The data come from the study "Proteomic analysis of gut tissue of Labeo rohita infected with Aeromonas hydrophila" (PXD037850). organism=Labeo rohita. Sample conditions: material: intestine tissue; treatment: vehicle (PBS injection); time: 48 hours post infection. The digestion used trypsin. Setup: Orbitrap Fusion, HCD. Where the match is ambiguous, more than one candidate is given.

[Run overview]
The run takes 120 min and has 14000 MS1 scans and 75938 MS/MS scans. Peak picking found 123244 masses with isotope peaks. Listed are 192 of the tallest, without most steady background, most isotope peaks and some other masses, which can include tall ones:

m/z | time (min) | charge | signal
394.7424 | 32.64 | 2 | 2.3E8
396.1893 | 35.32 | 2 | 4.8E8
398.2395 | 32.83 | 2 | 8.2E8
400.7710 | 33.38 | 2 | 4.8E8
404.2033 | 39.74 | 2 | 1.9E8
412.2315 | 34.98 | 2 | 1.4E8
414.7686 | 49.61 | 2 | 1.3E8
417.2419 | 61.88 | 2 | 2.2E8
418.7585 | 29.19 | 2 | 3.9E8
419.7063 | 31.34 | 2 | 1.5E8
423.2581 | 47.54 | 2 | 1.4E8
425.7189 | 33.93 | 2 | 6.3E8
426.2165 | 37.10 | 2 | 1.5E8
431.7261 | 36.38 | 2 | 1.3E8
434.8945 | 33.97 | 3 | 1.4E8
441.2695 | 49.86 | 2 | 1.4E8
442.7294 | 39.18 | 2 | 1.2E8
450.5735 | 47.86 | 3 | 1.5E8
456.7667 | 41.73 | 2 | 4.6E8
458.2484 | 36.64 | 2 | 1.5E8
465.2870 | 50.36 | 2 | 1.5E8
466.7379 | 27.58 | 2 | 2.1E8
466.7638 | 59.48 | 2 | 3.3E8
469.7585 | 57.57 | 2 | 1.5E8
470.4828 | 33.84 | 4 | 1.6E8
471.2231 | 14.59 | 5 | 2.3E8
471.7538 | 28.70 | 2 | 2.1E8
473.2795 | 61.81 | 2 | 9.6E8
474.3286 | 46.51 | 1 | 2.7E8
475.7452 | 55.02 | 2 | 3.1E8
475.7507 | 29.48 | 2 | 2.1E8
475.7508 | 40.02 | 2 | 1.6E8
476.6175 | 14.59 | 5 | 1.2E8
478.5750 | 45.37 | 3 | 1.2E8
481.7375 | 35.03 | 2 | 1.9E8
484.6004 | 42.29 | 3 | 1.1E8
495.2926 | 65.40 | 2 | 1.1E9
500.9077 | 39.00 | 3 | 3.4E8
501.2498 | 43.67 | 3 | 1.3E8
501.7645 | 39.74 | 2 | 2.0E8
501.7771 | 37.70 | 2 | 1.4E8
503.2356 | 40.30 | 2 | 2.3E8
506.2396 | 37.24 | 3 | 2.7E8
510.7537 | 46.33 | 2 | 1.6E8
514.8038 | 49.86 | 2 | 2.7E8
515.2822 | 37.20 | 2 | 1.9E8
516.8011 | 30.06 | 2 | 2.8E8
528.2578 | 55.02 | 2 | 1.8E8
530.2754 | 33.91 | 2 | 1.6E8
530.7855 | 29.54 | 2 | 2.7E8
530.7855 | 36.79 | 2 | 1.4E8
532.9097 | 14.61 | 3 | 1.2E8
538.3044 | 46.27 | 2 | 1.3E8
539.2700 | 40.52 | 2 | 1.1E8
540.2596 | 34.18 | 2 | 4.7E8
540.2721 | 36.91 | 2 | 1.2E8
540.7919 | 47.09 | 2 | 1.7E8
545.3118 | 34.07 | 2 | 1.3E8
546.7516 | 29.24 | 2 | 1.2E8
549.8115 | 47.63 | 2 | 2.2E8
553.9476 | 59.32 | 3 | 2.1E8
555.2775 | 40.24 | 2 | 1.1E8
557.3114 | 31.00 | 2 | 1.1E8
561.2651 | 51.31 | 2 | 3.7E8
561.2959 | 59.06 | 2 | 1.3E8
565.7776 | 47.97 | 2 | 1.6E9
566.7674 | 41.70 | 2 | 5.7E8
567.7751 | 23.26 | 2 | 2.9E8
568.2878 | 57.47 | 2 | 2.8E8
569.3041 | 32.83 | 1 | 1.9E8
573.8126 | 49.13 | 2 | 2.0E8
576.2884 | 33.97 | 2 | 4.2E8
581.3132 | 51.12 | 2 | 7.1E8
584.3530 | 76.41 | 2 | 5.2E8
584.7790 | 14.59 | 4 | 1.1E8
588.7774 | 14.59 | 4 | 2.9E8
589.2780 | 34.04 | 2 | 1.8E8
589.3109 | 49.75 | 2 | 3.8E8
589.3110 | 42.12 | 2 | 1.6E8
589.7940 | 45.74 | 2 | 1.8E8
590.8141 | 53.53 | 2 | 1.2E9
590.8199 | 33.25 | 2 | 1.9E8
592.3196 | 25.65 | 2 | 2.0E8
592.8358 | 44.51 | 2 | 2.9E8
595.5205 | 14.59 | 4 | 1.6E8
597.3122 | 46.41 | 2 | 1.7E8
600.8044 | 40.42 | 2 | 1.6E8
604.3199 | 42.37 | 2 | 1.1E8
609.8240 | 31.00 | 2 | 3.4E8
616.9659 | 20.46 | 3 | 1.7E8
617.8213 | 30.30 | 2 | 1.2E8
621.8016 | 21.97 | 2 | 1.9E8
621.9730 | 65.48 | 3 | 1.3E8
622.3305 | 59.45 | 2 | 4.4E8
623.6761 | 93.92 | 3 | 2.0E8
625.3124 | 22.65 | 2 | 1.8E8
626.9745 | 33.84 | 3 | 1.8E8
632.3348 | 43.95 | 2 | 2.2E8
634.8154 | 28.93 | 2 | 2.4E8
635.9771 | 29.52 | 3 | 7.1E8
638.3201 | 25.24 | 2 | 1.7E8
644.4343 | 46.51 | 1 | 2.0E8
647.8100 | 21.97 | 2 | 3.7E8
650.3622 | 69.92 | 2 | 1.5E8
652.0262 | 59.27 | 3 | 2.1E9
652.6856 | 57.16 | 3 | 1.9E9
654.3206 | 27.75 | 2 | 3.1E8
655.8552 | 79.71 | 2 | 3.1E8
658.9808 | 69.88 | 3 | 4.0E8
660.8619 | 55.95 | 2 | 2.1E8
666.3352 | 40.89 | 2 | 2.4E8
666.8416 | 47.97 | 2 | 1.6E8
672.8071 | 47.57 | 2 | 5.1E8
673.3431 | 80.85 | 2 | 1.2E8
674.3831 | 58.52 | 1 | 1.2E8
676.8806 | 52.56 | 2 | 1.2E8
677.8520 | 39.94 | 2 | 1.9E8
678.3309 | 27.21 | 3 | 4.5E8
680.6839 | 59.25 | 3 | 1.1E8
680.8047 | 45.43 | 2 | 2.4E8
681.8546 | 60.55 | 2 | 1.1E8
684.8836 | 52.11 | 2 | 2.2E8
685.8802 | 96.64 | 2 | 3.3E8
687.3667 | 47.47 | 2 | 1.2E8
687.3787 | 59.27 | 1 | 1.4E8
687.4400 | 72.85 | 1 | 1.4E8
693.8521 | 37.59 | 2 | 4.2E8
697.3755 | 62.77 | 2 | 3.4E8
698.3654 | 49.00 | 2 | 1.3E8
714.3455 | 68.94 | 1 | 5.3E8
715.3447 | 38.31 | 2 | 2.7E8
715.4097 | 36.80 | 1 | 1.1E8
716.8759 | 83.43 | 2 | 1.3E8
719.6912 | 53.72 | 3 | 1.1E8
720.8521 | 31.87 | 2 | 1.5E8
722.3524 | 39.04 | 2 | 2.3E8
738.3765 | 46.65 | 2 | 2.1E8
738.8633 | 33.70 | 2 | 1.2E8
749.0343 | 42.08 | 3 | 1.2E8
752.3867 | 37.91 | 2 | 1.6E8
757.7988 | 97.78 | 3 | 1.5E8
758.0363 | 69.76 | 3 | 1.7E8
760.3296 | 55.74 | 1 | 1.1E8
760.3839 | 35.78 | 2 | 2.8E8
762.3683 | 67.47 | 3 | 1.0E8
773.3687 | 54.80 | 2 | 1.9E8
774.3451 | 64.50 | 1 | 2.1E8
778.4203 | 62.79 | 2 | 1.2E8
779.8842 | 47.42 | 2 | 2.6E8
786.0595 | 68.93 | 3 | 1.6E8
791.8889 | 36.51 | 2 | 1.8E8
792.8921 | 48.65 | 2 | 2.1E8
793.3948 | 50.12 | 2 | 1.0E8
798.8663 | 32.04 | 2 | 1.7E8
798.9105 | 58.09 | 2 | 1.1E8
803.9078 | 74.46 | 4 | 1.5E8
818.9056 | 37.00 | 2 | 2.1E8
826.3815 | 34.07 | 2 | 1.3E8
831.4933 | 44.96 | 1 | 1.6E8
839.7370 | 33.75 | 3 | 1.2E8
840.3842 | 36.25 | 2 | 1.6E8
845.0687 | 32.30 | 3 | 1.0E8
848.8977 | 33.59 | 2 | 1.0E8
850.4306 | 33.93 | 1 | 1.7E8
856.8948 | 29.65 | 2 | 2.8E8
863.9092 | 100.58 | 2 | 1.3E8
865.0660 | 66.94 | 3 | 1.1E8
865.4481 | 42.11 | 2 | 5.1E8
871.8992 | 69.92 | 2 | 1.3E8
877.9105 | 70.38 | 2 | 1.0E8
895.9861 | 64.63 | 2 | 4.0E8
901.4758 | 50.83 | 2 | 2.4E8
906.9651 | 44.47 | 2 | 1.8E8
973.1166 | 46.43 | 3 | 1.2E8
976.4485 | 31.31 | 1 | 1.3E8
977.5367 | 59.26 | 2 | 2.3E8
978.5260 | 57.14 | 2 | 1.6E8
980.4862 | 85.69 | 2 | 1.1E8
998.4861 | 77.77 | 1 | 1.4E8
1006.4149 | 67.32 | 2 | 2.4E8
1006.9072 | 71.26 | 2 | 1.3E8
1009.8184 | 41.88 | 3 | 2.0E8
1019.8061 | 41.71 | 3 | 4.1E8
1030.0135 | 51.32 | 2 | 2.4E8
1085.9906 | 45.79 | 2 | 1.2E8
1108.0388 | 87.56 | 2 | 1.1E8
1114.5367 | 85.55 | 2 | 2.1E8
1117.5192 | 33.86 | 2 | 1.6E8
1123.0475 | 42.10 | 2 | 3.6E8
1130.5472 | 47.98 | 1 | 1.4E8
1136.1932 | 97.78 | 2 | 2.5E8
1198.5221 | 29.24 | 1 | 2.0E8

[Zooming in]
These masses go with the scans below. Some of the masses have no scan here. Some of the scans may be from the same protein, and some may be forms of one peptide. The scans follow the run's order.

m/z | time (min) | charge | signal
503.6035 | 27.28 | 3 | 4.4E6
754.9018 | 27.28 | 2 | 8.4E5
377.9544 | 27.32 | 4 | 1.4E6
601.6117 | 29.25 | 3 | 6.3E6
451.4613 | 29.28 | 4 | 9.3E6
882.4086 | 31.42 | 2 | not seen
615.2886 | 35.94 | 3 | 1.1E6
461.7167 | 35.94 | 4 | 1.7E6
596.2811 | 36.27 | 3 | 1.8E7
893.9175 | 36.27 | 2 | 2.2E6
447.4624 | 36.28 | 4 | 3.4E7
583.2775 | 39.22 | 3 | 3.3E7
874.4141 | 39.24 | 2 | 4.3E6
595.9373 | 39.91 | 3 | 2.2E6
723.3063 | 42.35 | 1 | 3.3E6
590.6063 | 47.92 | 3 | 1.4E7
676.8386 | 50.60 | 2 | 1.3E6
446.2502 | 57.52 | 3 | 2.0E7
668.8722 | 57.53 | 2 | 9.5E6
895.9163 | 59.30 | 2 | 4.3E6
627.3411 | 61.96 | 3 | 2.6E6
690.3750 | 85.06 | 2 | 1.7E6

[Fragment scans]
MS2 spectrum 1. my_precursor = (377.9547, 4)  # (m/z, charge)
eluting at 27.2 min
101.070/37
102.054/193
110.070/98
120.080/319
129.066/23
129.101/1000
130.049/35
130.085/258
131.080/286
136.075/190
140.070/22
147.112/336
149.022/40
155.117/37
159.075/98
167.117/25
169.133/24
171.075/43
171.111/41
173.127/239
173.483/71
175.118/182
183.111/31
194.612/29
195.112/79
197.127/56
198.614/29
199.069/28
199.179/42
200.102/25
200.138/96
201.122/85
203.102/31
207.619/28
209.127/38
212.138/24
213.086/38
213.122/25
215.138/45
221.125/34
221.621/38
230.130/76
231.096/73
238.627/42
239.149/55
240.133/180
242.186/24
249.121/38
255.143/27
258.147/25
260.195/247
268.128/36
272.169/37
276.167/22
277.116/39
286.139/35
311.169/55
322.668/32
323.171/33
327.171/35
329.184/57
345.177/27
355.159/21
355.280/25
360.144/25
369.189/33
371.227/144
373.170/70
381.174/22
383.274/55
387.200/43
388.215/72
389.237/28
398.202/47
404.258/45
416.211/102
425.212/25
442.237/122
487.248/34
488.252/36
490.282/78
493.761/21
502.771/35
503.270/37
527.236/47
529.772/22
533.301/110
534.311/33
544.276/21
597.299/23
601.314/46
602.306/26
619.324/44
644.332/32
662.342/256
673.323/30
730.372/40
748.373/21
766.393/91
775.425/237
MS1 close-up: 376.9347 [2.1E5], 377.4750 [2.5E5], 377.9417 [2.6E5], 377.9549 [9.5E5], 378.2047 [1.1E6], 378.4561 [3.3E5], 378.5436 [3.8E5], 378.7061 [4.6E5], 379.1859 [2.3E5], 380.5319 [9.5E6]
Assigned peaks: 147.112 -> y1 +K, 260.195 -> y2 +L, 389.237 -> y3 +E, 490.282 -> y4 +T, 619.324 -> y5 +E, 766.393 -> y6 +F, 200.138 -> b2 +AK, 329.184 -> b3 +E, 416.211 -> b4 +S, 487.248 -> b5 +A, 129.101 -> y1-H2O, 130.085 -> y1-NH3, 242.186 -> y2-H2O, 371.227 -> y3-H2O, 601.314 -> y5-H2O, 502.771 -> y8-H2O 2+, 183.111 -> b2-NH3, 311.169 -> b3-H2O, 398.202 -> b4-H2O, 597.299 -> b6-H2O, 388.215 -> a4, 345.177 -> internal-KES, 101.070 -> Q immonium, 102.054 -> E immonium, 120.080 -> F immonium, 503.270 -> y8-H2O 2+ iso1
Rank 1: AKESAQKFETELK (prob. 99%)
Probably co-isolated: SASLIEETKR/3 at m/z 378.54, with 159.075 -> b2, 175.118 -> y1, 404.258 -> y3, 533.301 -> y4, 662.342 -> y5, 775.425 -> y6

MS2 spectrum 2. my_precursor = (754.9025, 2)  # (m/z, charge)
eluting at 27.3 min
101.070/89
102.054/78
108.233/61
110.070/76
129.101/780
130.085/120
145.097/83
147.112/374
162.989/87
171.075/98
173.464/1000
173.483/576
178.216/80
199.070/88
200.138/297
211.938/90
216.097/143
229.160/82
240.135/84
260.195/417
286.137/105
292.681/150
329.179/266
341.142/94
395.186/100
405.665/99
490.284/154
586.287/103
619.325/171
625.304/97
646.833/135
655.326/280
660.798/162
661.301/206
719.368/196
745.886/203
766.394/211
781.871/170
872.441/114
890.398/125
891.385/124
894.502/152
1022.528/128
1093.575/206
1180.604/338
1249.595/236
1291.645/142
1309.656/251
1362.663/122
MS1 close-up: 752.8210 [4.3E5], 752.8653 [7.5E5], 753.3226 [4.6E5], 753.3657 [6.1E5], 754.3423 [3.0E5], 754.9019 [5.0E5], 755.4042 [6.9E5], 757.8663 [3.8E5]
Same neutral mass as scan 1, at another charge and at about the same time. Shared peaks include that scan's b2, b3, y1, y2, y4, y5 and y6.
Assigned peaks: 147.112 -> y1 +K, 260.195 -> y2 +L, 490.284 -> y4 +TE, 619.325 -> y5 +E, 766.394 -> y6 +F, 1093.575 -> y9 +AQK, 1180.604 -> y10 +S, 1309.656 -> y11 +E, 655.326 -> y11 2+, 719.368 -> y12 2+ +K, 200.138 -> b2 +AK, 329.179 -> b3 +E, 1249.595 -> b11, 625.304 -> b11 2+, 1362.663 -> b12 +L, 129.101 -> y1-H2O, 130.085 -> y1-NH3, 1291.645 -> y11-H2O, 745.886 -> prec-H2O 2+, 101.070 -> Q immonium, 102.054 -> E immonium
Rank 1: AKESAQKFETELK (prob. 99%)

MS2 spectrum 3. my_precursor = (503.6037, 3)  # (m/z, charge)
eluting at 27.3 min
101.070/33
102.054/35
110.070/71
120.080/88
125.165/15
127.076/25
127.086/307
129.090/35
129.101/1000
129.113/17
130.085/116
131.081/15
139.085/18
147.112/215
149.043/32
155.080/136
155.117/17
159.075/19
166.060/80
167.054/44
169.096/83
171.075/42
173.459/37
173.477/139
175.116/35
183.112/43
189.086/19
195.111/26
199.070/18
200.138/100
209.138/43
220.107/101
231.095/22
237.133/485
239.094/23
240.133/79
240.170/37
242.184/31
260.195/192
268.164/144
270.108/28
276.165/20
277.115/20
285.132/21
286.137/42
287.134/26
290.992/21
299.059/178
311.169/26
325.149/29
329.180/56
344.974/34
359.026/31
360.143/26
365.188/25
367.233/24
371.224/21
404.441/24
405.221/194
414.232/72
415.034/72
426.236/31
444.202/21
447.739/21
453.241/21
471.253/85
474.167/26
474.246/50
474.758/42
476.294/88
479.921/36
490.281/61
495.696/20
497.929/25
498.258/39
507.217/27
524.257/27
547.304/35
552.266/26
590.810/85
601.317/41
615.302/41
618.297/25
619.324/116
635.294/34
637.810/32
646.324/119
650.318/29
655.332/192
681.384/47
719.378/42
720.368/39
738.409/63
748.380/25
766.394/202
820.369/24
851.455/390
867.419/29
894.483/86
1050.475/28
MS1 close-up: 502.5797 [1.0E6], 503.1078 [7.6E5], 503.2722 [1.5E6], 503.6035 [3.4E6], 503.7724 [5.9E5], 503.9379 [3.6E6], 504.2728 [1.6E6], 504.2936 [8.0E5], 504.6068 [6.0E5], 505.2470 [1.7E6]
Same neutral mass as scan 1, in a different charge state and at about the same time. The peaks in common include scan 1's b2, b3, y1, y2, y4, y5 and y6.
Assigned peaks: 147.112 -> y1 +K, 260.195 -> y2 +L, 490.281 -> y4 +TE, 619.324 -> y5 +E, 766.394 -> y6 +F, 894.483 -> y7 +K, 590.810 -> y10 2+ +SAQ, 655.332 -> y11 2+ +E, 719.378 -> y12 2+ +K, 479.921 -> y12 3+, 200.138 -> b2 +AK, 329.180 -> b3 +E, 615.302 -> b6 +SAQ, 129.101 -> y1-H2O, 130.085 -> y1-NH3, 242.184 -> y2-H2O, 371.224 -> y3-H2O, 237.133 -> y4-NH3 2+, 601.317 -> y5-H2O, 748.380 -> y6-H2O, 646.324 -> y11-H2O 2+, 183.112 -> b2-NH3, 311.169 -> b3-H2O, 552.266 -> b10-NH3 2+, 497.929 -> prec-NH3 3+, 287.134 -> internal-SAQ, 101.070 -> Q immonium, 102.054 -> E immonium, 120.080 -> F immonium
Rank 1: AKESAQKFETELK (prob. 99%)

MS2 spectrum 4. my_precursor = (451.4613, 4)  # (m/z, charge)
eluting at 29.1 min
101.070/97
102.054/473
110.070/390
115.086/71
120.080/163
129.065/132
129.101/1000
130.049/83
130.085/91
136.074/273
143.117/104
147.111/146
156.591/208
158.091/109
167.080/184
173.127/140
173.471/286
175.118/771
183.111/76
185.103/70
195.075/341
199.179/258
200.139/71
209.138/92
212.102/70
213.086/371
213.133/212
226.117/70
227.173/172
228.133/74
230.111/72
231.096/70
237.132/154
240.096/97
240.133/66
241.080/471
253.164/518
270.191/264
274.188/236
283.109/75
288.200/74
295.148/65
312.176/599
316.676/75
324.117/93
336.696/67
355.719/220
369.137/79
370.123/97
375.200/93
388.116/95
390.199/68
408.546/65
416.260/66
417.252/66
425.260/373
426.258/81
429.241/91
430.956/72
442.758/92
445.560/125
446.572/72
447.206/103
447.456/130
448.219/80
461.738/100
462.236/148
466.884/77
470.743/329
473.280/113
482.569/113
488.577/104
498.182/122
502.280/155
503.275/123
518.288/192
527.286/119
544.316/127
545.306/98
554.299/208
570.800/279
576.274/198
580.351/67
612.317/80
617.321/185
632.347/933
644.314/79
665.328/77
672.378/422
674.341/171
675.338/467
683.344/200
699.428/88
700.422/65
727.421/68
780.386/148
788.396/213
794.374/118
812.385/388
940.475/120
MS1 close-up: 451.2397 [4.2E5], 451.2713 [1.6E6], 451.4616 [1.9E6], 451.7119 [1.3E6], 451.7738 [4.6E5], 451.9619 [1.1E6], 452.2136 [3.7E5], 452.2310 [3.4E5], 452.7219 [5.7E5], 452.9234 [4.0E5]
Assigned peaks: 175.118 -> y1 +R, 312.176 -> y2 +H, 156.591 -> y2 2+, 425.260 -> y3 +L, 213.133 -> y3 2+, 554.299 -> y4 +E, 683.344 -> y5 +E, 812.385 -> y6 +E, 940.475 -> y7 +K, 470.743 -> y7 2+, 527.286 -> y8 2+ +L, 570.800 -> y9 2+ +S, 644.314 -> y10 2+ +M(+15.99), 158.091 -> y1-NH3, 295.148 -> y2-NH3, 665.328 -> y5-H2O, 794.374 -> y6-H2O, 461.738 -> y7-H2O 2+, 612.317 -> y10-CH4SO 2+, 240.096 -> b2-H2O, 241.080 -> b2-NH3, 369.137 -> b3-H2O, 370.123 -> b3-NH3, 498.182 -> b4-H2O, 101.070 -> a1, 230.111 -> a2, 447.206 -> prec-NH3 4+, 102.054 -> E immonium, 110.070 -> H immonium, 447.456 -> prec-NH3 4+ iso1
Rank 1: QEEEM(+15.99)SLKEEELHR (prob. 99%)

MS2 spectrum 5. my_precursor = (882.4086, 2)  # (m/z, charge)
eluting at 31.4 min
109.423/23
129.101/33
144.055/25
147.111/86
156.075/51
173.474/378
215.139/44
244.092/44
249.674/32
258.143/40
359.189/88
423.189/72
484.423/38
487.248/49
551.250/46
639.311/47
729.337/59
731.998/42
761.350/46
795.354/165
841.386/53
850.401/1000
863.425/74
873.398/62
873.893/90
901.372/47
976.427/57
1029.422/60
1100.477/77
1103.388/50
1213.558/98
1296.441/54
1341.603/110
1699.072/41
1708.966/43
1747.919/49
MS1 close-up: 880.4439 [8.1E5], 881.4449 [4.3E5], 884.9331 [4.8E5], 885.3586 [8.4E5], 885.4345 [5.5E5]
Assigned peaks: 147.111 -> y1 +K, 423.189 -> y3 +M(+15.99)E, 551.250 -> y4 +Q, 863.425 -> y8, 761.350 -> y13 2+, 901.372 -> b7, 1029.422 -> b9 +GA, 1100.477 -> b10 +A, 1213.558 -> b11 +L, 1341.603 -> b12 +Q, 129.101 -> y1-H2O, 258.143 -> y2-H2O, 359.189 -> y3-CH4SO, 487.248 -> y4-CH4SO, 729.337 -> y13-CH4SO 2+, 215.139 -> a2, 850.401 -> prec-CH4SO 2+, 873.398 -> prec-H2O 2+, 873.893 -> prec-NH3 2+
Rank 1: LEEEEDRGAALQM(+15.99)EK (prob. 90%)

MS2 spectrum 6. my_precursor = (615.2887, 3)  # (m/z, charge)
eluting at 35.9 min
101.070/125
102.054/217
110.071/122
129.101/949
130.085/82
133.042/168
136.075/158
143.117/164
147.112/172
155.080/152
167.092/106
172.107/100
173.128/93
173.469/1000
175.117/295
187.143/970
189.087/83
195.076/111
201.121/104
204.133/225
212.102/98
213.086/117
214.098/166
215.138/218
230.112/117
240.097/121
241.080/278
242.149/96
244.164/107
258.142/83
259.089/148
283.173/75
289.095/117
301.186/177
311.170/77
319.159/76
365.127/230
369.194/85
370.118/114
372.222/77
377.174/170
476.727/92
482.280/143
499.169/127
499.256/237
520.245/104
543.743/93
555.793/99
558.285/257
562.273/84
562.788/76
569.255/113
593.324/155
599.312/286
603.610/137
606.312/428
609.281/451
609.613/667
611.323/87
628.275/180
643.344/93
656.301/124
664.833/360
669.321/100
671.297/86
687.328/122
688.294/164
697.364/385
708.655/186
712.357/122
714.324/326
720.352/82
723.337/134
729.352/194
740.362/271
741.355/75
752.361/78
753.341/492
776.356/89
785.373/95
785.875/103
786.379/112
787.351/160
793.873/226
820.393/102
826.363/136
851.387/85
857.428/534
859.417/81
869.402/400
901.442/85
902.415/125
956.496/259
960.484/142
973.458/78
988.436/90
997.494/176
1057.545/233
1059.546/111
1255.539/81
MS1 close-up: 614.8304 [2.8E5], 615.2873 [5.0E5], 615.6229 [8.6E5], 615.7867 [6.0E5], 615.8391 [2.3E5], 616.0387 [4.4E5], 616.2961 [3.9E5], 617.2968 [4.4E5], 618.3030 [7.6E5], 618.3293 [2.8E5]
Assigned peaks: 175.117 -> y1 +R, 369.194 -> y2 +H(+57.02), 482.280 -> y3 +L, 611.323 -> y4 +E, 740.362 -> y5 +E, 869.402 -> y6 +E, 997.494 -> y7 +K, 499.256 -> y7 2+, 555.793 -> y8 2+ +L, 599.312 -> y9 2+ +S, 664.833 -> y10 2+ +M, 729.352 -> y11 2+ +E, 793.873 -> y12 2+ +E, 723.337 -> y5-NH3, 851.387 -> y6-H2O, 720.352 -> y11-H2O 2+, 240.097 -> b2-H2O, 241.080 -> b2-NH3, 370.118 -> b3-NH3, 499.169 -> b4-NH3, 543.743 -> b9-H2O 2+, 826.363 -> b13-H2O 2+, 101.070 -> a1, 230.112 -> a2, 609.281 -> prec-H2O 3+, 609.613 -> prec-NH3 3+, 102.054 -> E immonium, 110.071 -> H immonium
Rank 1: QEEEMSLKEEELH(+57.02)R (prob. 90%)

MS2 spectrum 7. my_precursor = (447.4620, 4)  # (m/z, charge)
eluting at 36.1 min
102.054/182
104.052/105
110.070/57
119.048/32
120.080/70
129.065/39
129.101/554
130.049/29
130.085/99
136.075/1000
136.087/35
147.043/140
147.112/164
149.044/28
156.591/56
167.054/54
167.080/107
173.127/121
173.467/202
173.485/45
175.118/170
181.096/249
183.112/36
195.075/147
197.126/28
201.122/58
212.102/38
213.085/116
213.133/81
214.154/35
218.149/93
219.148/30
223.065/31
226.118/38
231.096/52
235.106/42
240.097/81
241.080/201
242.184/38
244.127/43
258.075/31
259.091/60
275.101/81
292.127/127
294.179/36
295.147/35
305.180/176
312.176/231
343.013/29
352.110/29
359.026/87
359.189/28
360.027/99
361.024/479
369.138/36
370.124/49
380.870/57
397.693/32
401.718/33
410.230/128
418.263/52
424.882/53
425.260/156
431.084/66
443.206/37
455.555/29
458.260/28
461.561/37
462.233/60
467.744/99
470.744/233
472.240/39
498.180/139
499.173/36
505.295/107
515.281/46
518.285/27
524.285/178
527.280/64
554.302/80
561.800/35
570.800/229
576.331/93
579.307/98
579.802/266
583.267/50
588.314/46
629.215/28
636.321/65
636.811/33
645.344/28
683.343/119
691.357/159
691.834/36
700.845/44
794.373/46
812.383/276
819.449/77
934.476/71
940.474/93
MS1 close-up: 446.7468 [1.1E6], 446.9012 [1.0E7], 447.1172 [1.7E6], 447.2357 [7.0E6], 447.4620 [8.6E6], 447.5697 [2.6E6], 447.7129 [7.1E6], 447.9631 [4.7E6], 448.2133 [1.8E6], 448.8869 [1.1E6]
Compared with scan 6, the neutral mass is about 57.03 Da lighter. The peaks in common include scan 6's y1. Moved by the same mass: scan 6's y2 to 312.176, y3 to 425.260, y4 to 554.302, y5 to 683.343, y6 to 812.383.
Assigned peaks: 175.118 -> y1 +R, 312.176 -> y2 +H, 156.591 -> y2 2+, 425.260 -> y3 +L, 213.133 -> y3 2+, 554.302 -> y4 +E, 683.343 -> y5 +E, 812.383 -> y6 +E, 940.474 -> y7 +K, 470.744 -> y7 2+, 527.280 -> y8 2+ +L, 570.800 -> y9 2+ +S, 380.870 -> y9 3+, 636.321 -> y10 2+ +M, 700.845 -> y11 2+ +E, 295.147 -> y2-NH3, 794.373 -> y6-H2O, 397.693 -> y6-H2O 2+, 462.233 -> y7-NH3 2+, 518.285 -> y8-H2O 2+, 561.800 -> y9-H2O 2+, 691.834 -> y11-H2O 2+, 240.097 -> b2-H2O, 241.080 -> b2-NH3, 369.138 -> b3-H2O, 370.124 -> b3-NH3, 498.180 -> b4-H2O, 629.215 -> b5-H2O, 443.206 -> prec-NH3 4+, 458.260 -> internal-SLKE, 102.054 -> E immonium, 104.052 -> M immonium, 110.070 -> H immonium
Rank 1: QEEEMSLKEEELHR (prob. 99%)

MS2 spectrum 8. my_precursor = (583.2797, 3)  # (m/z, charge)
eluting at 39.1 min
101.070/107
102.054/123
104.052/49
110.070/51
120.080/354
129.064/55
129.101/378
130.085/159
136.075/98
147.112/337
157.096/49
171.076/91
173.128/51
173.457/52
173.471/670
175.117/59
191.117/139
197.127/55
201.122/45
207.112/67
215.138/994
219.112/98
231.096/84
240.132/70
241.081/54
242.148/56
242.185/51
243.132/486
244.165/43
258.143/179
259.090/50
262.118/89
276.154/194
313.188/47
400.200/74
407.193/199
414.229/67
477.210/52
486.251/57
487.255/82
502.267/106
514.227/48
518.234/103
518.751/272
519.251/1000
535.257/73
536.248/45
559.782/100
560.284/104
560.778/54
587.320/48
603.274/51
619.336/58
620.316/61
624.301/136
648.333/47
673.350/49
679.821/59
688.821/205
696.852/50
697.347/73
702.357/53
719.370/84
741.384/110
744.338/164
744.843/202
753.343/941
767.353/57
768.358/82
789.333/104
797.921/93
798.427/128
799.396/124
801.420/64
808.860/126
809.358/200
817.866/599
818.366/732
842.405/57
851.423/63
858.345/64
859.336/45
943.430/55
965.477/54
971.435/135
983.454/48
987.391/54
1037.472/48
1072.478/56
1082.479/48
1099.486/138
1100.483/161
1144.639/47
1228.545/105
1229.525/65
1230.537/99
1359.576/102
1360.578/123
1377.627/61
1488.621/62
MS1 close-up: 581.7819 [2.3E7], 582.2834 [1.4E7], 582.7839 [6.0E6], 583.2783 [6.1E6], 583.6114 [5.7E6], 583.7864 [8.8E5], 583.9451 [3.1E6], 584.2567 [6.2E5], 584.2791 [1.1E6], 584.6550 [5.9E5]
Relative to scan 5, the neutral mass is about 15.99 Da lighter. The peaks in common include that scan's b10 and y1. Shifted by that mass, divided by the ion's charge: scan 5's y3 to 407.193, y13 2+ to 753.343.
Assigned peaks: 147.112 -> y1 +K, 276.154 -> y2 +E, 407.193 -> y3 +M, 648.333 -> y5 +LQ, 719.370 -> y6 +A, 502.267 -> y9 2+ +RGA, 559.782 -> y10 2+ +D, 624.301 -> y11 2+ +E, 688.821 -> y12 2+ +E, 753.343 -> y13 2+ +E, 817.866 -> y14 2+ +E, 243.132 -> b2 +LE, 1100.483 -> b10, 129.101 -> y1-H2O, 130.085 -> y1-NH3, 258.143 -> y2-H2O, 679.821 -> y12-H2O 2+, 744.338 -> y13-H2O 2+, 808.860 -> y14-H2O 2+, 809.358 -> y14-NH3 2+, 215.138 -> a2, 1072.478 -> a10, 129.064 -> internal-GA, 231.096 -> internal-EE-CO, 241.081 -> internal-EE-H2O, 242.148 -> internal-LQ, 259.090 -> internal-EE, 101.070 -> Q immonium, 102.054 -> E immonium, 104.052 -> M immonium, 560.284 -> y10 2+ iso1, 744.843 -> y13-H2O 2+ iso1, 818.366 -> y14 2+ iso1
Rank 1: LEEEEDRGAALQMEK (prob. 99%)

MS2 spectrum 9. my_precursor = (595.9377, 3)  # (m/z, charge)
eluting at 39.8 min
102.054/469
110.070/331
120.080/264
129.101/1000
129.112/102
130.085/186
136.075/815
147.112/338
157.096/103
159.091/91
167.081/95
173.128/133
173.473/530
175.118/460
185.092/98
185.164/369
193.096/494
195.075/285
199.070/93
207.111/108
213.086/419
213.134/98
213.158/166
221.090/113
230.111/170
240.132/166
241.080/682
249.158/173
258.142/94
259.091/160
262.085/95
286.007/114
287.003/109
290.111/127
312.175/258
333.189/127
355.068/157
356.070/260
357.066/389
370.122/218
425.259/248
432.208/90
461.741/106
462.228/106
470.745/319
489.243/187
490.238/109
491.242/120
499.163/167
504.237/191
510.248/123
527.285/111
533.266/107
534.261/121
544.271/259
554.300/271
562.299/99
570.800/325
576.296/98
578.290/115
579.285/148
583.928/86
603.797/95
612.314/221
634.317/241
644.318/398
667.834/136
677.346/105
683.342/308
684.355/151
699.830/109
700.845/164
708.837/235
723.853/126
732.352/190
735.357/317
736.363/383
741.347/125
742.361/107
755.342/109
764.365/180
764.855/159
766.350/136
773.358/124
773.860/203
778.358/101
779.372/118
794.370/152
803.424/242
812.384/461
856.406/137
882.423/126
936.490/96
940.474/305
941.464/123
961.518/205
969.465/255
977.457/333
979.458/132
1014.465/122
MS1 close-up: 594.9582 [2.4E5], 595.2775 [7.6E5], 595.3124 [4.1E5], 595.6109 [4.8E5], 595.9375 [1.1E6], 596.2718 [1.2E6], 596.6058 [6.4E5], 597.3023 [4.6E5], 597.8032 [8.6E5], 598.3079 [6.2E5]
Compared with scan 4, the neutral mass is about 17.02 Da lighter. Shared peaks include scan 4's y4, y5, y6, y7, y7 2+, y8 2+, y9 2+ and y10 2+.
Assigned peaks: 175.118 -> y1 +R, 312.175 -> y2 +H, 425.259 -> y3 +L, 213.134 -> y3 2+, 554.300 -> y4 +E, 683.342 -> y5 +E, 812.384 -> y6 +E, 940.474 -> y7 +K, 470.745 -> y7 2+, 527.285 -> y8 2+ +L, 570.800 -> y9 2+ +S, 644.318 -> y10 2+ +M(+15.99), 708.837 -> y11 2+ +E, 773.358 -> y12 2+ +E, 241.080 -> b2 +(-17.03)-QE, 370.122 -> b3 +E, 499.163 -> b4 +E, 794.370 -> y6-H2O, 461.741 -> y7-H2O 2+, 462.228 -> y7-NH3 2+, 612.314 -> y10-CH4SO 2+, 699.830 -> y11-H2O 2+, 213.086 -> a2, 102.054 -> E immonium, 110.070 -> H immonium, 129.112 -> R immonium, 773.860 -> y12 2+ iso1
Rank 1: (-17.03)-QEEEM(+15.99)SLKEEELHR (prob. 99%)

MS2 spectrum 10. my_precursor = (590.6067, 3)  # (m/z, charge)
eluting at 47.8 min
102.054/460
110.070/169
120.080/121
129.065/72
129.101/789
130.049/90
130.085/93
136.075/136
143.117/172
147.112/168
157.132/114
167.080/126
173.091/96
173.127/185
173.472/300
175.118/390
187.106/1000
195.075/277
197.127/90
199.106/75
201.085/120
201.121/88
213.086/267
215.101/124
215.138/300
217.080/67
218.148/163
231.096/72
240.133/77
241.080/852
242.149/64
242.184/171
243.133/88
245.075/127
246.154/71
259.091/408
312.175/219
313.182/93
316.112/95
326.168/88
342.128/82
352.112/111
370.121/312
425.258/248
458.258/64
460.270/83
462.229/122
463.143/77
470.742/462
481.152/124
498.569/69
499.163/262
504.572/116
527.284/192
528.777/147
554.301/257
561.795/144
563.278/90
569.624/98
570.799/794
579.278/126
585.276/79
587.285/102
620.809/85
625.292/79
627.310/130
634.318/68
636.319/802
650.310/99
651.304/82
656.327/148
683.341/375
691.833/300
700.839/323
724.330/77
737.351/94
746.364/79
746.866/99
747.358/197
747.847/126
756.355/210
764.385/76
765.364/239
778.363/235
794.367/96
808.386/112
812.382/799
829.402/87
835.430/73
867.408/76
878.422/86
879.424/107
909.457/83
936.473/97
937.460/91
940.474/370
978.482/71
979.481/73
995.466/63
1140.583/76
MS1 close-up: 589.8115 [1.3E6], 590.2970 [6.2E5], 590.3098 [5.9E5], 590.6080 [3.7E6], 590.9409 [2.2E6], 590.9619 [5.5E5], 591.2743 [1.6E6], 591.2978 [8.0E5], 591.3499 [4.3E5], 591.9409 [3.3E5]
Compared with scan 9, this peptide measures about 15.99 Da lighter. Recurring here: scan 9's y3, y4, y5, y6, y7, y7 2+, y8 2+ and y9 2+. Shifted by that mass, divided by the ion's charge: that scan's y10 2+ to 636.319, y11 2+ to 700.839, y12 2+ to 765.364.
Assigned peaks: 175.118 -> y1 +R, 312.175 -> y2 +H, 425.258 -> y3 +L, 554.301 -> y4 +E, 683.341 -> y5 +E, 812.382 -> y6 +E, 940.474 -> y7 +K, 470.742 -> y7 2+, 527.284 -> y8 2+ +L, 1140.583 -> y9 +S, 570.799 -> y9 2+, 636.319 -> y10 2+ +M, 700.839 -> y11 2+ +E, 765.364 -> y12 2+ +E, 241.080 -> b2 +(-17.03)-QE, 370.121 -> b3 +E, 499.163 -> b4 +E, 794.367 -> y6-H2O, 462.229 -> y7-NH3 2+, 561.795 -> y9-H2O 2+, 627.310 -> y10-H2O 2+, 691.833 -> y11-H2O 2+, 756.355 -> y12-H2O 2+, 352.112 -> b3-H2O, 481.152 -> b4-H2O, 213.086 -> a2, 342.128 -> a3, 173.127 -> internal-SL-CO, 201.121 -> internal-SL, 215.138 -> internal-EL-CO, 231.096 -> internal-EE-CO, 242.184 -> internal-LK, 243.133 -> internal-EL, 259.091 -> internal-EE, 458.258 -> internal-SLKE, 102.054 -> E immonium, 110.070 -> H immonium
Rank 1: (-17.03)-QEEEMSLKEEELHR (prob. 99%)

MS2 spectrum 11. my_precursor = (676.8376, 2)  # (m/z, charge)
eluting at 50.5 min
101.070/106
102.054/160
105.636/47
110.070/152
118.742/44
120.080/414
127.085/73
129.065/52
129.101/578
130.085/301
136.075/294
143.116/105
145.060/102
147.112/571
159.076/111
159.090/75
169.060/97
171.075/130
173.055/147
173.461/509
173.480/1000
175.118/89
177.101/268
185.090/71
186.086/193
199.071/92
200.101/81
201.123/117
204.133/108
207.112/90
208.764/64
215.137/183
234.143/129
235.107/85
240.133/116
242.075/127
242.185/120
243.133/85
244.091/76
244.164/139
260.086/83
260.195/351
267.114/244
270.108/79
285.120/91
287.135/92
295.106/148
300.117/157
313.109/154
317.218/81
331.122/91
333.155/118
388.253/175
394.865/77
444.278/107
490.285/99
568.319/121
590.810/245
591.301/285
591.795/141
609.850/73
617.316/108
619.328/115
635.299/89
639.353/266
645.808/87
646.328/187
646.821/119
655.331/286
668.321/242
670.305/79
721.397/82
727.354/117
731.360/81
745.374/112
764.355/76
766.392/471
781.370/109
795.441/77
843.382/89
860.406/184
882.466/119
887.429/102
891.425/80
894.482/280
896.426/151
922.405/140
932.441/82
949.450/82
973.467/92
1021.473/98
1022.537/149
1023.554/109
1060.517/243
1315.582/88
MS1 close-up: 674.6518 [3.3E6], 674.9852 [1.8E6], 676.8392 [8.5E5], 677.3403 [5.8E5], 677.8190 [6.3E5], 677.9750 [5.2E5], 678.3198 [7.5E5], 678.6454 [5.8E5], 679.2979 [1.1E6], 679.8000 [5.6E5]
Relative to scan 3, this peptide measures about 156.13 Da lighter. Recurring here: that scan's y1, y2, y4, y5, y6, y7 and y10 2+. Moved by the same mass: that scan's b3 to 173.055 (b1 here).
Assigned peaks: 147.112 -> y1 +K, 260.195 -> y2 +L, 490.285 -> y4 +TE, 619.328 -> y5 +E, 766.392 -> y6 +F, 894.482 -> y7 +K, 1022.537 -> y8 +Q, 590.810 -> y10 2+ +SA, 173.055 -> b1 +(+43.01)-E, 260.086 -> b2 +S, 331.122 -> b3 +A, 129.101 -> y1-H2O, 130.085 -> y1-NH3, 242.185 -> y2-H2O, 242.075 -> b2-H2O, 313.109 -> b3-H2O, 145.060 -> a1, 668.321 -> prec-NH3 2+, 287.135 -> internal-SAQ, 101.070 -> Q immonium, 102.054 -> E immonium, 120.080 -> F immonium
Rank 1: (+43.01)-ESAQKFETELK (prob. 90%)

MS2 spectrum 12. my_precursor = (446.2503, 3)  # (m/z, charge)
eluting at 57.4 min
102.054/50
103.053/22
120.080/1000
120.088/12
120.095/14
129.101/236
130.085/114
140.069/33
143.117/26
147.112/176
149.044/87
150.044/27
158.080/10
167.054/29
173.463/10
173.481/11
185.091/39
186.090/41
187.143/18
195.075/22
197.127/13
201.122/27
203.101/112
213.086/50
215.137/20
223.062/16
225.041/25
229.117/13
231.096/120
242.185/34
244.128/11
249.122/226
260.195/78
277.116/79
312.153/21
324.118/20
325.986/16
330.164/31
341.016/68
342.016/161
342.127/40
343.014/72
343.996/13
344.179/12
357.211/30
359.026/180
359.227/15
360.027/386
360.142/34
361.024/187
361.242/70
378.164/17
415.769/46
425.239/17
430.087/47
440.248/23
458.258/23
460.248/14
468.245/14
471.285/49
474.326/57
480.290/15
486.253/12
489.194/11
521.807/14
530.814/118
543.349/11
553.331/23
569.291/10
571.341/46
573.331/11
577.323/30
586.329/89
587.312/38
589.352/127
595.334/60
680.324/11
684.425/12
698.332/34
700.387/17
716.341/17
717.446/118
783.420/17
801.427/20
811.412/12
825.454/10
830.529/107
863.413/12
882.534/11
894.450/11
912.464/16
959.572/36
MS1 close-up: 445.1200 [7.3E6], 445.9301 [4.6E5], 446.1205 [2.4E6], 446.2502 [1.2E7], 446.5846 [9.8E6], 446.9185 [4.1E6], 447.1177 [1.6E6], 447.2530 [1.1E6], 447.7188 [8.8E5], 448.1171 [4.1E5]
Assigned peaks: 147.112 -> y1 +K, 260.195 -> y2 +L, 361.242 -> y3 +T, 474.326 -> y4 +I, 589.352 -> y5 +D, 717.446 -> y6 +K, 359.227 -> y6 2+, 830.529 -> y7 +L, 415.769 -> y7 2+, 959.572 -> y8 +E, 480.290 -> y8 2+, 530.814 -> y9 2+ +T, 595.334 -> y10 2+ +E, 277.116 -> b2 +FE, 378.164 -> b3 +T, 863.413 -> b7, 129.101 -> y1-H2O, 130.085 -> y1-NH3, 242.185 -> y2-H2O, 571.341 -> y5-H2O, 471.285 -> y8-H2O 2+, 521.807 -> y9-H2O 2+, 586.329 -> y10-H2O 2+, 489.194 -> b4-H2O, 249.122 -> a2, 440.248 -> prec-H2O 3+, 187.143 -> internal-IT-CO, 197.127 -> internal-IT-H2O, 201.122 -> internal-DI-CO, 203.101 -> internal-ET-CO, 213.086 -> internal-ET-H2O, 215.137 -> internal-IT, 229.117 -> internal-DI, 231.096 -> internal-ET, 244.128 -> internal-KD, 312.153 -> internal-DIT-H2O, 330.164 -> internal-DIT, 344.179 -> internal-TEL, 357.211 -> internal-LKD, 458.258 -> internal-KDIT, 486.253 -> internal-ELKD, 102.054 -> E immonium, 120.080 -> F immonium
Rank 1: FETELKDITLK (prob. 99%)

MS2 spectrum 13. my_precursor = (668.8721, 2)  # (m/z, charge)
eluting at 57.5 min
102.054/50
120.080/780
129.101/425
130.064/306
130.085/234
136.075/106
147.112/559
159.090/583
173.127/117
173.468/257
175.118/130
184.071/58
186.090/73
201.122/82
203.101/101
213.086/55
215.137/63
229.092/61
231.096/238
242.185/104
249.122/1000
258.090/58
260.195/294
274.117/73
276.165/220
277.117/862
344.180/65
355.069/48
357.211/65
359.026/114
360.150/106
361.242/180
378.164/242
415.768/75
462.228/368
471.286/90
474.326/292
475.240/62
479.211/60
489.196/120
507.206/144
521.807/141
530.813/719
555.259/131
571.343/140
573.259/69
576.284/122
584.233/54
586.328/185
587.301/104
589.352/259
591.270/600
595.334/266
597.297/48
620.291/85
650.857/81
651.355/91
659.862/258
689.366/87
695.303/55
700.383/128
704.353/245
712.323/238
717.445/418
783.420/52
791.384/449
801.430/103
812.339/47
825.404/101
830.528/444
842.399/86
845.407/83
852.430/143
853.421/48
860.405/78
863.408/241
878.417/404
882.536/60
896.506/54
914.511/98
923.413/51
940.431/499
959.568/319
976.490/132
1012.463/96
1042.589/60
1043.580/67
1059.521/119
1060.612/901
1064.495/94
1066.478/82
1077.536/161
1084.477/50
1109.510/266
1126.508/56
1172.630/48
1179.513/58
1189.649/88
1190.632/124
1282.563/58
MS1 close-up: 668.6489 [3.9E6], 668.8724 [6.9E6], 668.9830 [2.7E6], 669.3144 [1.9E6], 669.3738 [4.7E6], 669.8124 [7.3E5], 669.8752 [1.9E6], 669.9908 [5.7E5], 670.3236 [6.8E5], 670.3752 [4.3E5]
Same neutral mass as scan 12, in a different charge state and at about the same time. The peaks in common include that scan's y4, y5, y6, y7, y7 2+, y8, y9 2+ and y10 2+.
Assigned peaks: 147.112 -> y1 +K, 260.195 -> y2 +L, 361.242 -> y3 +T, 474.326 -> y4 +I, 589.352 -> y5 +D, 717.445 -> y6 +K, 830.528 -> y7 +L, 415.768 -> y7 2+, 959.568 -> y8 +E, 1060.612 -> y9 +T, 530.813 -> y9 2+, 1189.649 -> y10 +E, 595.334 -> y10 2+, 277.117 -> b2 +FE, 378.164 -> b3 +T, 507.206 -> b4 +E, 620.291 -> b5 +L, 863.408 -> b7 +KD, 976.490 -> b8 +I, 1077.536 -> b9 +T, 1190.632 -> b10 +L, 129.101 -> y1-H2O, 130.085 -> y1-NH3, 242.185 -> y2-H2O, 571.343 -> y5-H2O, 471.286 -> y8-H2O 2+, 521.807 -> y9-H2O 2+, 586.328 -> y10-H2O 2+, 360.150 -> b3-H2O, 489.196 -> b4-H2O, 1059.521 -> b9-H2O, 587.301 -> b10-NH3 2+, 249.122 -> a2, 479.211 -> a4, 659.862 -> prec-H2O 2+, 203.101 -> internal-ET-CO, 213.086 -> internal-ET-H2O, 215.137 -> internal-IT, 231.096 -> internal-ET, 344.180 -> internal-TEL, 357.211 -> internal-LKD, 102.054 -> E immonium, 120.080 -> F immonium
Rank 1: FETELKDITLK (prob. 99%)
Probably co-isolated: KPENQDIDWSSIEGETR/3 at m/z 668.65, with 175.118 -> y1, 276.165 -> y2, 462.228 -> y4, 591.270 -> y5, 597.297 -> b5, 704.353 -> y6, 712.323 -> b6, 791.384 -> y7, 825.404 -> b7, 878.417 -> y8, 940.431 -> b8, 1064.495 -> y9, 1126.508 -> b9, 1179.513 -> y10

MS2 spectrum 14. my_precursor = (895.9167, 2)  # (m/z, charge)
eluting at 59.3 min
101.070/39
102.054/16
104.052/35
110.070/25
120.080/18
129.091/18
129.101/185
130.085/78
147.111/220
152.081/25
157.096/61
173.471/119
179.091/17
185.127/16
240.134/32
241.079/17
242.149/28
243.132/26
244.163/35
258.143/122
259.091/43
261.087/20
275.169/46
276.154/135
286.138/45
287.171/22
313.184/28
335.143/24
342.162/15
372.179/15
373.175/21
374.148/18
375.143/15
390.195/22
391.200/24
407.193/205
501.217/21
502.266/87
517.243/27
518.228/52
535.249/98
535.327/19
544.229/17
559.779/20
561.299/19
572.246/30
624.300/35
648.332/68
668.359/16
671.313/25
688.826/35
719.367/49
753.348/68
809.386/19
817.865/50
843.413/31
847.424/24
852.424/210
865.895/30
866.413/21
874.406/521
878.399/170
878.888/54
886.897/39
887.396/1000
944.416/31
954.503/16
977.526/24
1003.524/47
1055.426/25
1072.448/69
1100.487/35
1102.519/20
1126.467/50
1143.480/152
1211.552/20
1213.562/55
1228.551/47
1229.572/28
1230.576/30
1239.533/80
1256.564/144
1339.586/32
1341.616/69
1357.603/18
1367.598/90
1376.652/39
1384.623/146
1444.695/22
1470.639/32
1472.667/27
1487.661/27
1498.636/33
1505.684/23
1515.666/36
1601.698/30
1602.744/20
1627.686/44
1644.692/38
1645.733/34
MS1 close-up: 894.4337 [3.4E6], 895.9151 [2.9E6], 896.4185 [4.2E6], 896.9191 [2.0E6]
Compared with scan 8, this peptide measures about 43.00 Da heavier. Recurring here: scan 8's y5, y6, y9 2+, y10 2+, y11 2+, y12 2+, y13 2+ and y14 2+. Shifted by that mass: scan 8's b2 to 286.138, b10 to 1143.480.
Assigned peaks: 147.111 -> y1 +K, 276.154 -> y2 +E, 407.193 -> y3 +M, 535.249 -> y4 +Q, 648.332 -> y5 +L, 719.367 -> y6 +A, 847.424 -> y8 +GA, 1003.524 -> y9 +R, 502.266 -> y9 2+, 559.779 -> y10 2+ +D, 624.300 -> y11 2+ +E, 1376.652 -> y12 +E, 688.826 -> y12 2+, 1505.684 -> y13 +E, 753.348 -> y13 2+, 817.865 -> y14 2+ +E, 157.096 -> b1 +(+43.01)-L, 286.138 -> b2 +E, 544.229 -> b4 +EE, 1072.448 -> b9, 1143.480 -> b10 +A, 572.246 -> b10 2+, 1256.564 -> b11 +L, 1384.623 -> b12 +Q, 1515.666 -> b13 +M, 1644.692 -> b14 +E, 130.085 -> y1-NH3, 517.243 -> y4-H2O, 518.228 -> y4-NH3, 1229.572 -> y11-H2O, 1230.576 -> y11-NH3, 1487.661 -> y13-H2O, 1055.426 -> b9-NH3, 1126.467 -> b10-NH3, 1239.533 -> b11-NH3, 1367.598 -> b12-NH3, 1498.636 -> b13-NH3, 1627.686 -> b14-NH3, 129.101 -> a1, 258.143 -> a2, 886.897 -> prec-H2O 2+, 887.396 -> prec-NH3 2+, 185.127 -> internal-AL, 241.079 -> internal-EE-H2O, 242.149 -> internal-LQ, 259.091 -> internal-EE, 261.087 -> internal-ME, 313.184 -> internal-ALQ, 101.070 -> Q immonium, 102.054 -> E immonium, 104.052 -> M immonium
Rank 1: (+43.01)-LEEEEDRGAALQMEK (prob. 85%)

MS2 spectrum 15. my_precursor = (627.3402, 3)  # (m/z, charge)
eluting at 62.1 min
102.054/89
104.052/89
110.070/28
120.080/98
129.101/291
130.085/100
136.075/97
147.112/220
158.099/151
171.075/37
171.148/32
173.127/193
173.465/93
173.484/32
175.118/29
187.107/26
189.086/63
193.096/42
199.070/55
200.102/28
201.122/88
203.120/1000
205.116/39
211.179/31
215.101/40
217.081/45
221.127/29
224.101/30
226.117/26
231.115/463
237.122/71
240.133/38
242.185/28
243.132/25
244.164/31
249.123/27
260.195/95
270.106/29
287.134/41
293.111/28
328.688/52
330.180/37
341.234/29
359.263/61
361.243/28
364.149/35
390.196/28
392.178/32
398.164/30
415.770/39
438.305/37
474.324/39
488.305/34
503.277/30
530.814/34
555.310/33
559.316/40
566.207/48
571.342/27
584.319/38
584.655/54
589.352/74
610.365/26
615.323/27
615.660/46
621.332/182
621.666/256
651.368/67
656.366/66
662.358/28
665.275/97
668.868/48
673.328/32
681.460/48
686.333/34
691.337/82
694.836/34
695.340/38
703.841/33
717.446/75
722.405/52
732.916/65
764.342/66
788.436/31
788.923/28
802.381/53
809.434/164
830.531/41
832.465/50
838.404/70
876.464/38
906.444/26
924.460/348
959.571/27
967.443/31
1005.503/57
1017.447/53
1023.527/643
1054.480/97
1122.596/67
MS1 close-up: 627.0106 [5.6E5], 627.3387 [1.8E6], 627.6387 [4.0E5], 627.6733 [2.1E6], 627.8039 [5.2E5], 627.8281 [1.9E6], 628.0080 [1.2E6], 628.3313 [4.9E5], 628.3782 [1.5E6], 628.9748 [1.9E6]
Compared with scan 13, this peptide measures about 543.27 Da heavier. Recurring here: that scan's y3, y4, y5, y6, y7, y7 2+, y8 and y9 2+.
Assigned peaks: 147.112 -> y1 +K, 260.195 -> y2 +L, 361.243 -> y3 +T, 474.324 -> y4 +I, 589.352 -> y5 +D, 717.446 -> y6 +K, 830.531 -> y7 +L, 415.770 -> y7 2+, 959.571 -> y8 +E, 530.814 -> y9 2+ +T, 668.868 -> y11 2+ +FE, 732.916 -> y12 2+ +K, 832.465 -> y14 2+ +AQ, 555.310 -> y14 3+, 584.319 -> y15 3+ +S, 217.081 -> b2 +ES, 691.337 -> b6, 703.841 -> b12 2+, 129.101 -> y1-H2O, 130.085 -> y1-NH3, 242.185 -> y2-H2O, 571.342 -> y5-H2O, 788.436 -> y13-NH3 2+, 199.070 -> b2-H2O, 270.106 -> b3-H2O, 398.164 -> b4-H2O, 673.328 -> b6-H2O, 694.836 -> b12-H2O 2+, 102.054 -> a1, 189.086 -> a2, 621.332 -> prec-H2O 3+, 621.666 -> prec-NH3 3+, 287.134 -> internal-SAQ, 120.080 -> F immonium, 584.655 -> y15 3+ iso1, 695.340 -> b12-H2O 2+ iso1
Rank 1: ESAQKFETELKDITLK (prob. 99%)

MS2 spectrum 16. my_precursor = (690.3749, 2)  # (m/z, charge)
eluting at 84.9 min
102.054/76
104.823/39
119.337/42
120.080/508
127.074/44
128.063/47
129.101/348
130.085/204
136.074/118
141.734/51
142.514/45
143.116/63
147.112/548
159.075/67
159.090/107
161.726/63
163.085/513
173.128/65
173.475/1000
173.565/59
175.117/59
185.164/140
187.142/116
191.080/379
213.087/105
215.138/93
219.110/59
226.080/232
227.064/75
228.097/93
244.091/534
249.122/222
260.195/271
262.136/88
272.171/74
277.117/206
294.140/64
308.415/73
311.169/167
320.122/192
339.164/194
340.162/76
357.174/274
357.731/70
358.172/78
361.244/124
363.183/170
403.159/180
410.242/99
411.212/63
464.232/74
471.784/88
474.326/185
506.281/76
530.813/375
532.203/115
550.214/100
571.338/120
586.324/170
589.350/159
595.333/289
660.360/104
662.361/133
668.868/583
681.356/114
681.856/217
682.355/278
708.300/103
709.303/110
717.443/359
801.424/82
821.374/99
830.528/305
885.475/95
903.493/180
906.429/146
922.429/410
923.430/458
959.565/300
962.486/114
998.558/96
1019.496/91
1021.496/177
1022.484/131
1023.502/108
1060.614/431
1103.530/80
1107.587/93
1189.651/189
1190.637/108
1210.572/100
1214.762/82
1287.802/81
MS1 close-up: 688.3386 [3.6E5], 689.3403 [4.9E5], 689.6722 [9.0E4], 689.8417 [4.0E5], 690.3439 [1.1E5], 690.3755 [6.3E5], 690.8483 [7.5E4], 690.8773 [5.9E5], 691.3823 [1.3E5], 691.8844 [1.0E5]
Against scan 13, this peptide measures about 43.01 Da heavier. The peaks in common include scan 13's y5, y6, y7, y8, y9, y9 2+, y10 and y10 2+. Shifted by that mass: scan 13's b2 to 320.122, b4 to 550.214, b8 to 1019.496.
Assigned peaks: 147.112 -> y1 +K, 260.195 -> y2 +L, 361.244 -> y3 +T, 474.326 -> y4 +I, 589.350 -> y5 +D, 717.443 -> y6 +K, 830.528 -> y7 +L, 959.565 -> y8 +E, 1060.614 -> y9 +T, 530.813 -> y9 2+, 1189.651 -> y10 +E, 595.333 -> y10 2+, 191.080 -> b1 +(+43.01)-F, 320.122 -> b2 +E, 550.214 -> b4 +TE, 1019.496 -> b8, 129.101 -> y1-H2O, 130.085 -> y1-NH3, 571.338 -> y5-H2O, 586.324 -> y10-H2O 2+, 403.159 -> b3-H2O, 532.203 -> b4-H2O, 163.085 -> a1, 681.856 -> prec-NH3 2+, 187.142 -> internal-IT-CO, 215.138 -> internal-IT, 102.054 -> E immonium, 120.080 -> F immonium, 682.355 -> prec-NH3 2+ iso1
Rank 1: (+43.01)-FETELKDITLK (prob. 90%)

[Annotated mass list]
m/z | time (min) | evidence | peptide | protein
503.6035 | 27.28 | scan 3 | AKESAQKFETELK | Myosin-11-like isoform X1 (A0A498NNZ3)
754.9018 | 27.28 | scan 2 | AKESAQKFETELK | Myosin-11-like isoform X1 (A0A498NNZ3)
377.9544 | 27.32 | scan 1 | AKESAQKFETELK | Myosin-11-like isoform X1 (A0A498NNZ3)
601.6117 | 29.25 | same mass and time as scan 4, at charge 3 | QEEEM(+15.99)SLKEEELHR | Myosin-11-like isoform X1 (A0A498NNZ3)
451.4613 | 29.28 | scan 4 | QEEEM(+15.99)SLKEEELHR | Myosin-11-like isoform X1 (A0A498NNZ3)
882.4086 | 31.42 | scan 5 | LEEEEDRGAALQM(+15.99)EK | Myosin-11-like isoform X1 (A0A498NNZ3)
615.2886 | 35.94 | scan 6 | QEEEMSLKEEELH(+57.02)R | Myosin-11-like isoform X1 (A0A498NNZ3)
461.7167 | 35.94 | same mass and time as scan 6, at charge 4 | QEEEMSLKEEELH(+57.02)R | Myosin-11-like isoform X1 (A0A498NNZ3)
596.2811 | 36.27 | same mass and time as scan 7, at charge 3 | QEEEMSLKEEELHR | Myosin-11-like isoform X1 (A0A498NNZ3)
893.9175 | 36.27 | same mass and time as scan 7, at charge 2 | QEEEMSLKEEELHR | Myosin-11-like isoform X1 (A0A498NNZ3)
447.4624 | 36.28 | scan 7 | QEEEMSLKEEELHR | Myosin-11-like isoform X1 (A0A498NNZ3)
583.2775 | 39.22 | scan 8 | LEEEEDRGAALQMEK | Myosin-11-like isoform X1 (A0A498NNZ3)
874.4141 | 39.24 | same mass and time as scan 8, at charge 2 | LEEEEDRGAALQMEK | Myosin-11-like isoform X1 (A0A498NNZ3)
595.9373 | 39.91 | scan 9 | (-17.03)-QEEEM(+15.99)SLKEEELHR | Myosin-11-like isoform X1 (A0A498NNZ3)
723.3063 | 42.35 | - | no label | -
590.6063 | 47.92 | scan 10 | (-17.03)-QEEEMSLKEEELHR | Myosin-11-like isoform X1 (A0A498NNZ3)
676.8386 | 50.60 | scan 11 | (+43.01)-ESAQKFETELK | Myosin-11-like isoform X1 (A0A498NNZ3)
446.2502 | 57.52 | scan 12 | FETELKDITLK | Myosin-11-like isoform X1 (A0A498NNZ3)
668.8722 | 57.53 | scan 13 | FETELKDITLK | Myosin-11-like isoform X1 (A0A498NNZ3)
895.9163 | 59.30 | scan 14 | (+43.01)-LEEEEDRGAALQMEK | Myosin-11-like isoform X1 (A0A498NNZ3)
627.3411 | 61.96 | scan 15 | ESAQKFETELKDITLK | Myosin-11-like isoform X1 (A0A498NNZ3)
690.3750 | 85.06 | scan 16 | (+43.01)-FETELKDITLK | Myosin-11-like isoform X1 (A0A498NNZ3)

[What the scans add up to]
- Scans 1, 2, 3, 4, 5, 6, 7, 8, 9, 10, 11, 12, 13, 14, 15 and 16: 6 peptides of Myosin-11-like isoform X1 (ROHU_015601, A0A498NNZ3). These scans cover residues 726-757 and 807-821 of its 1816 residues.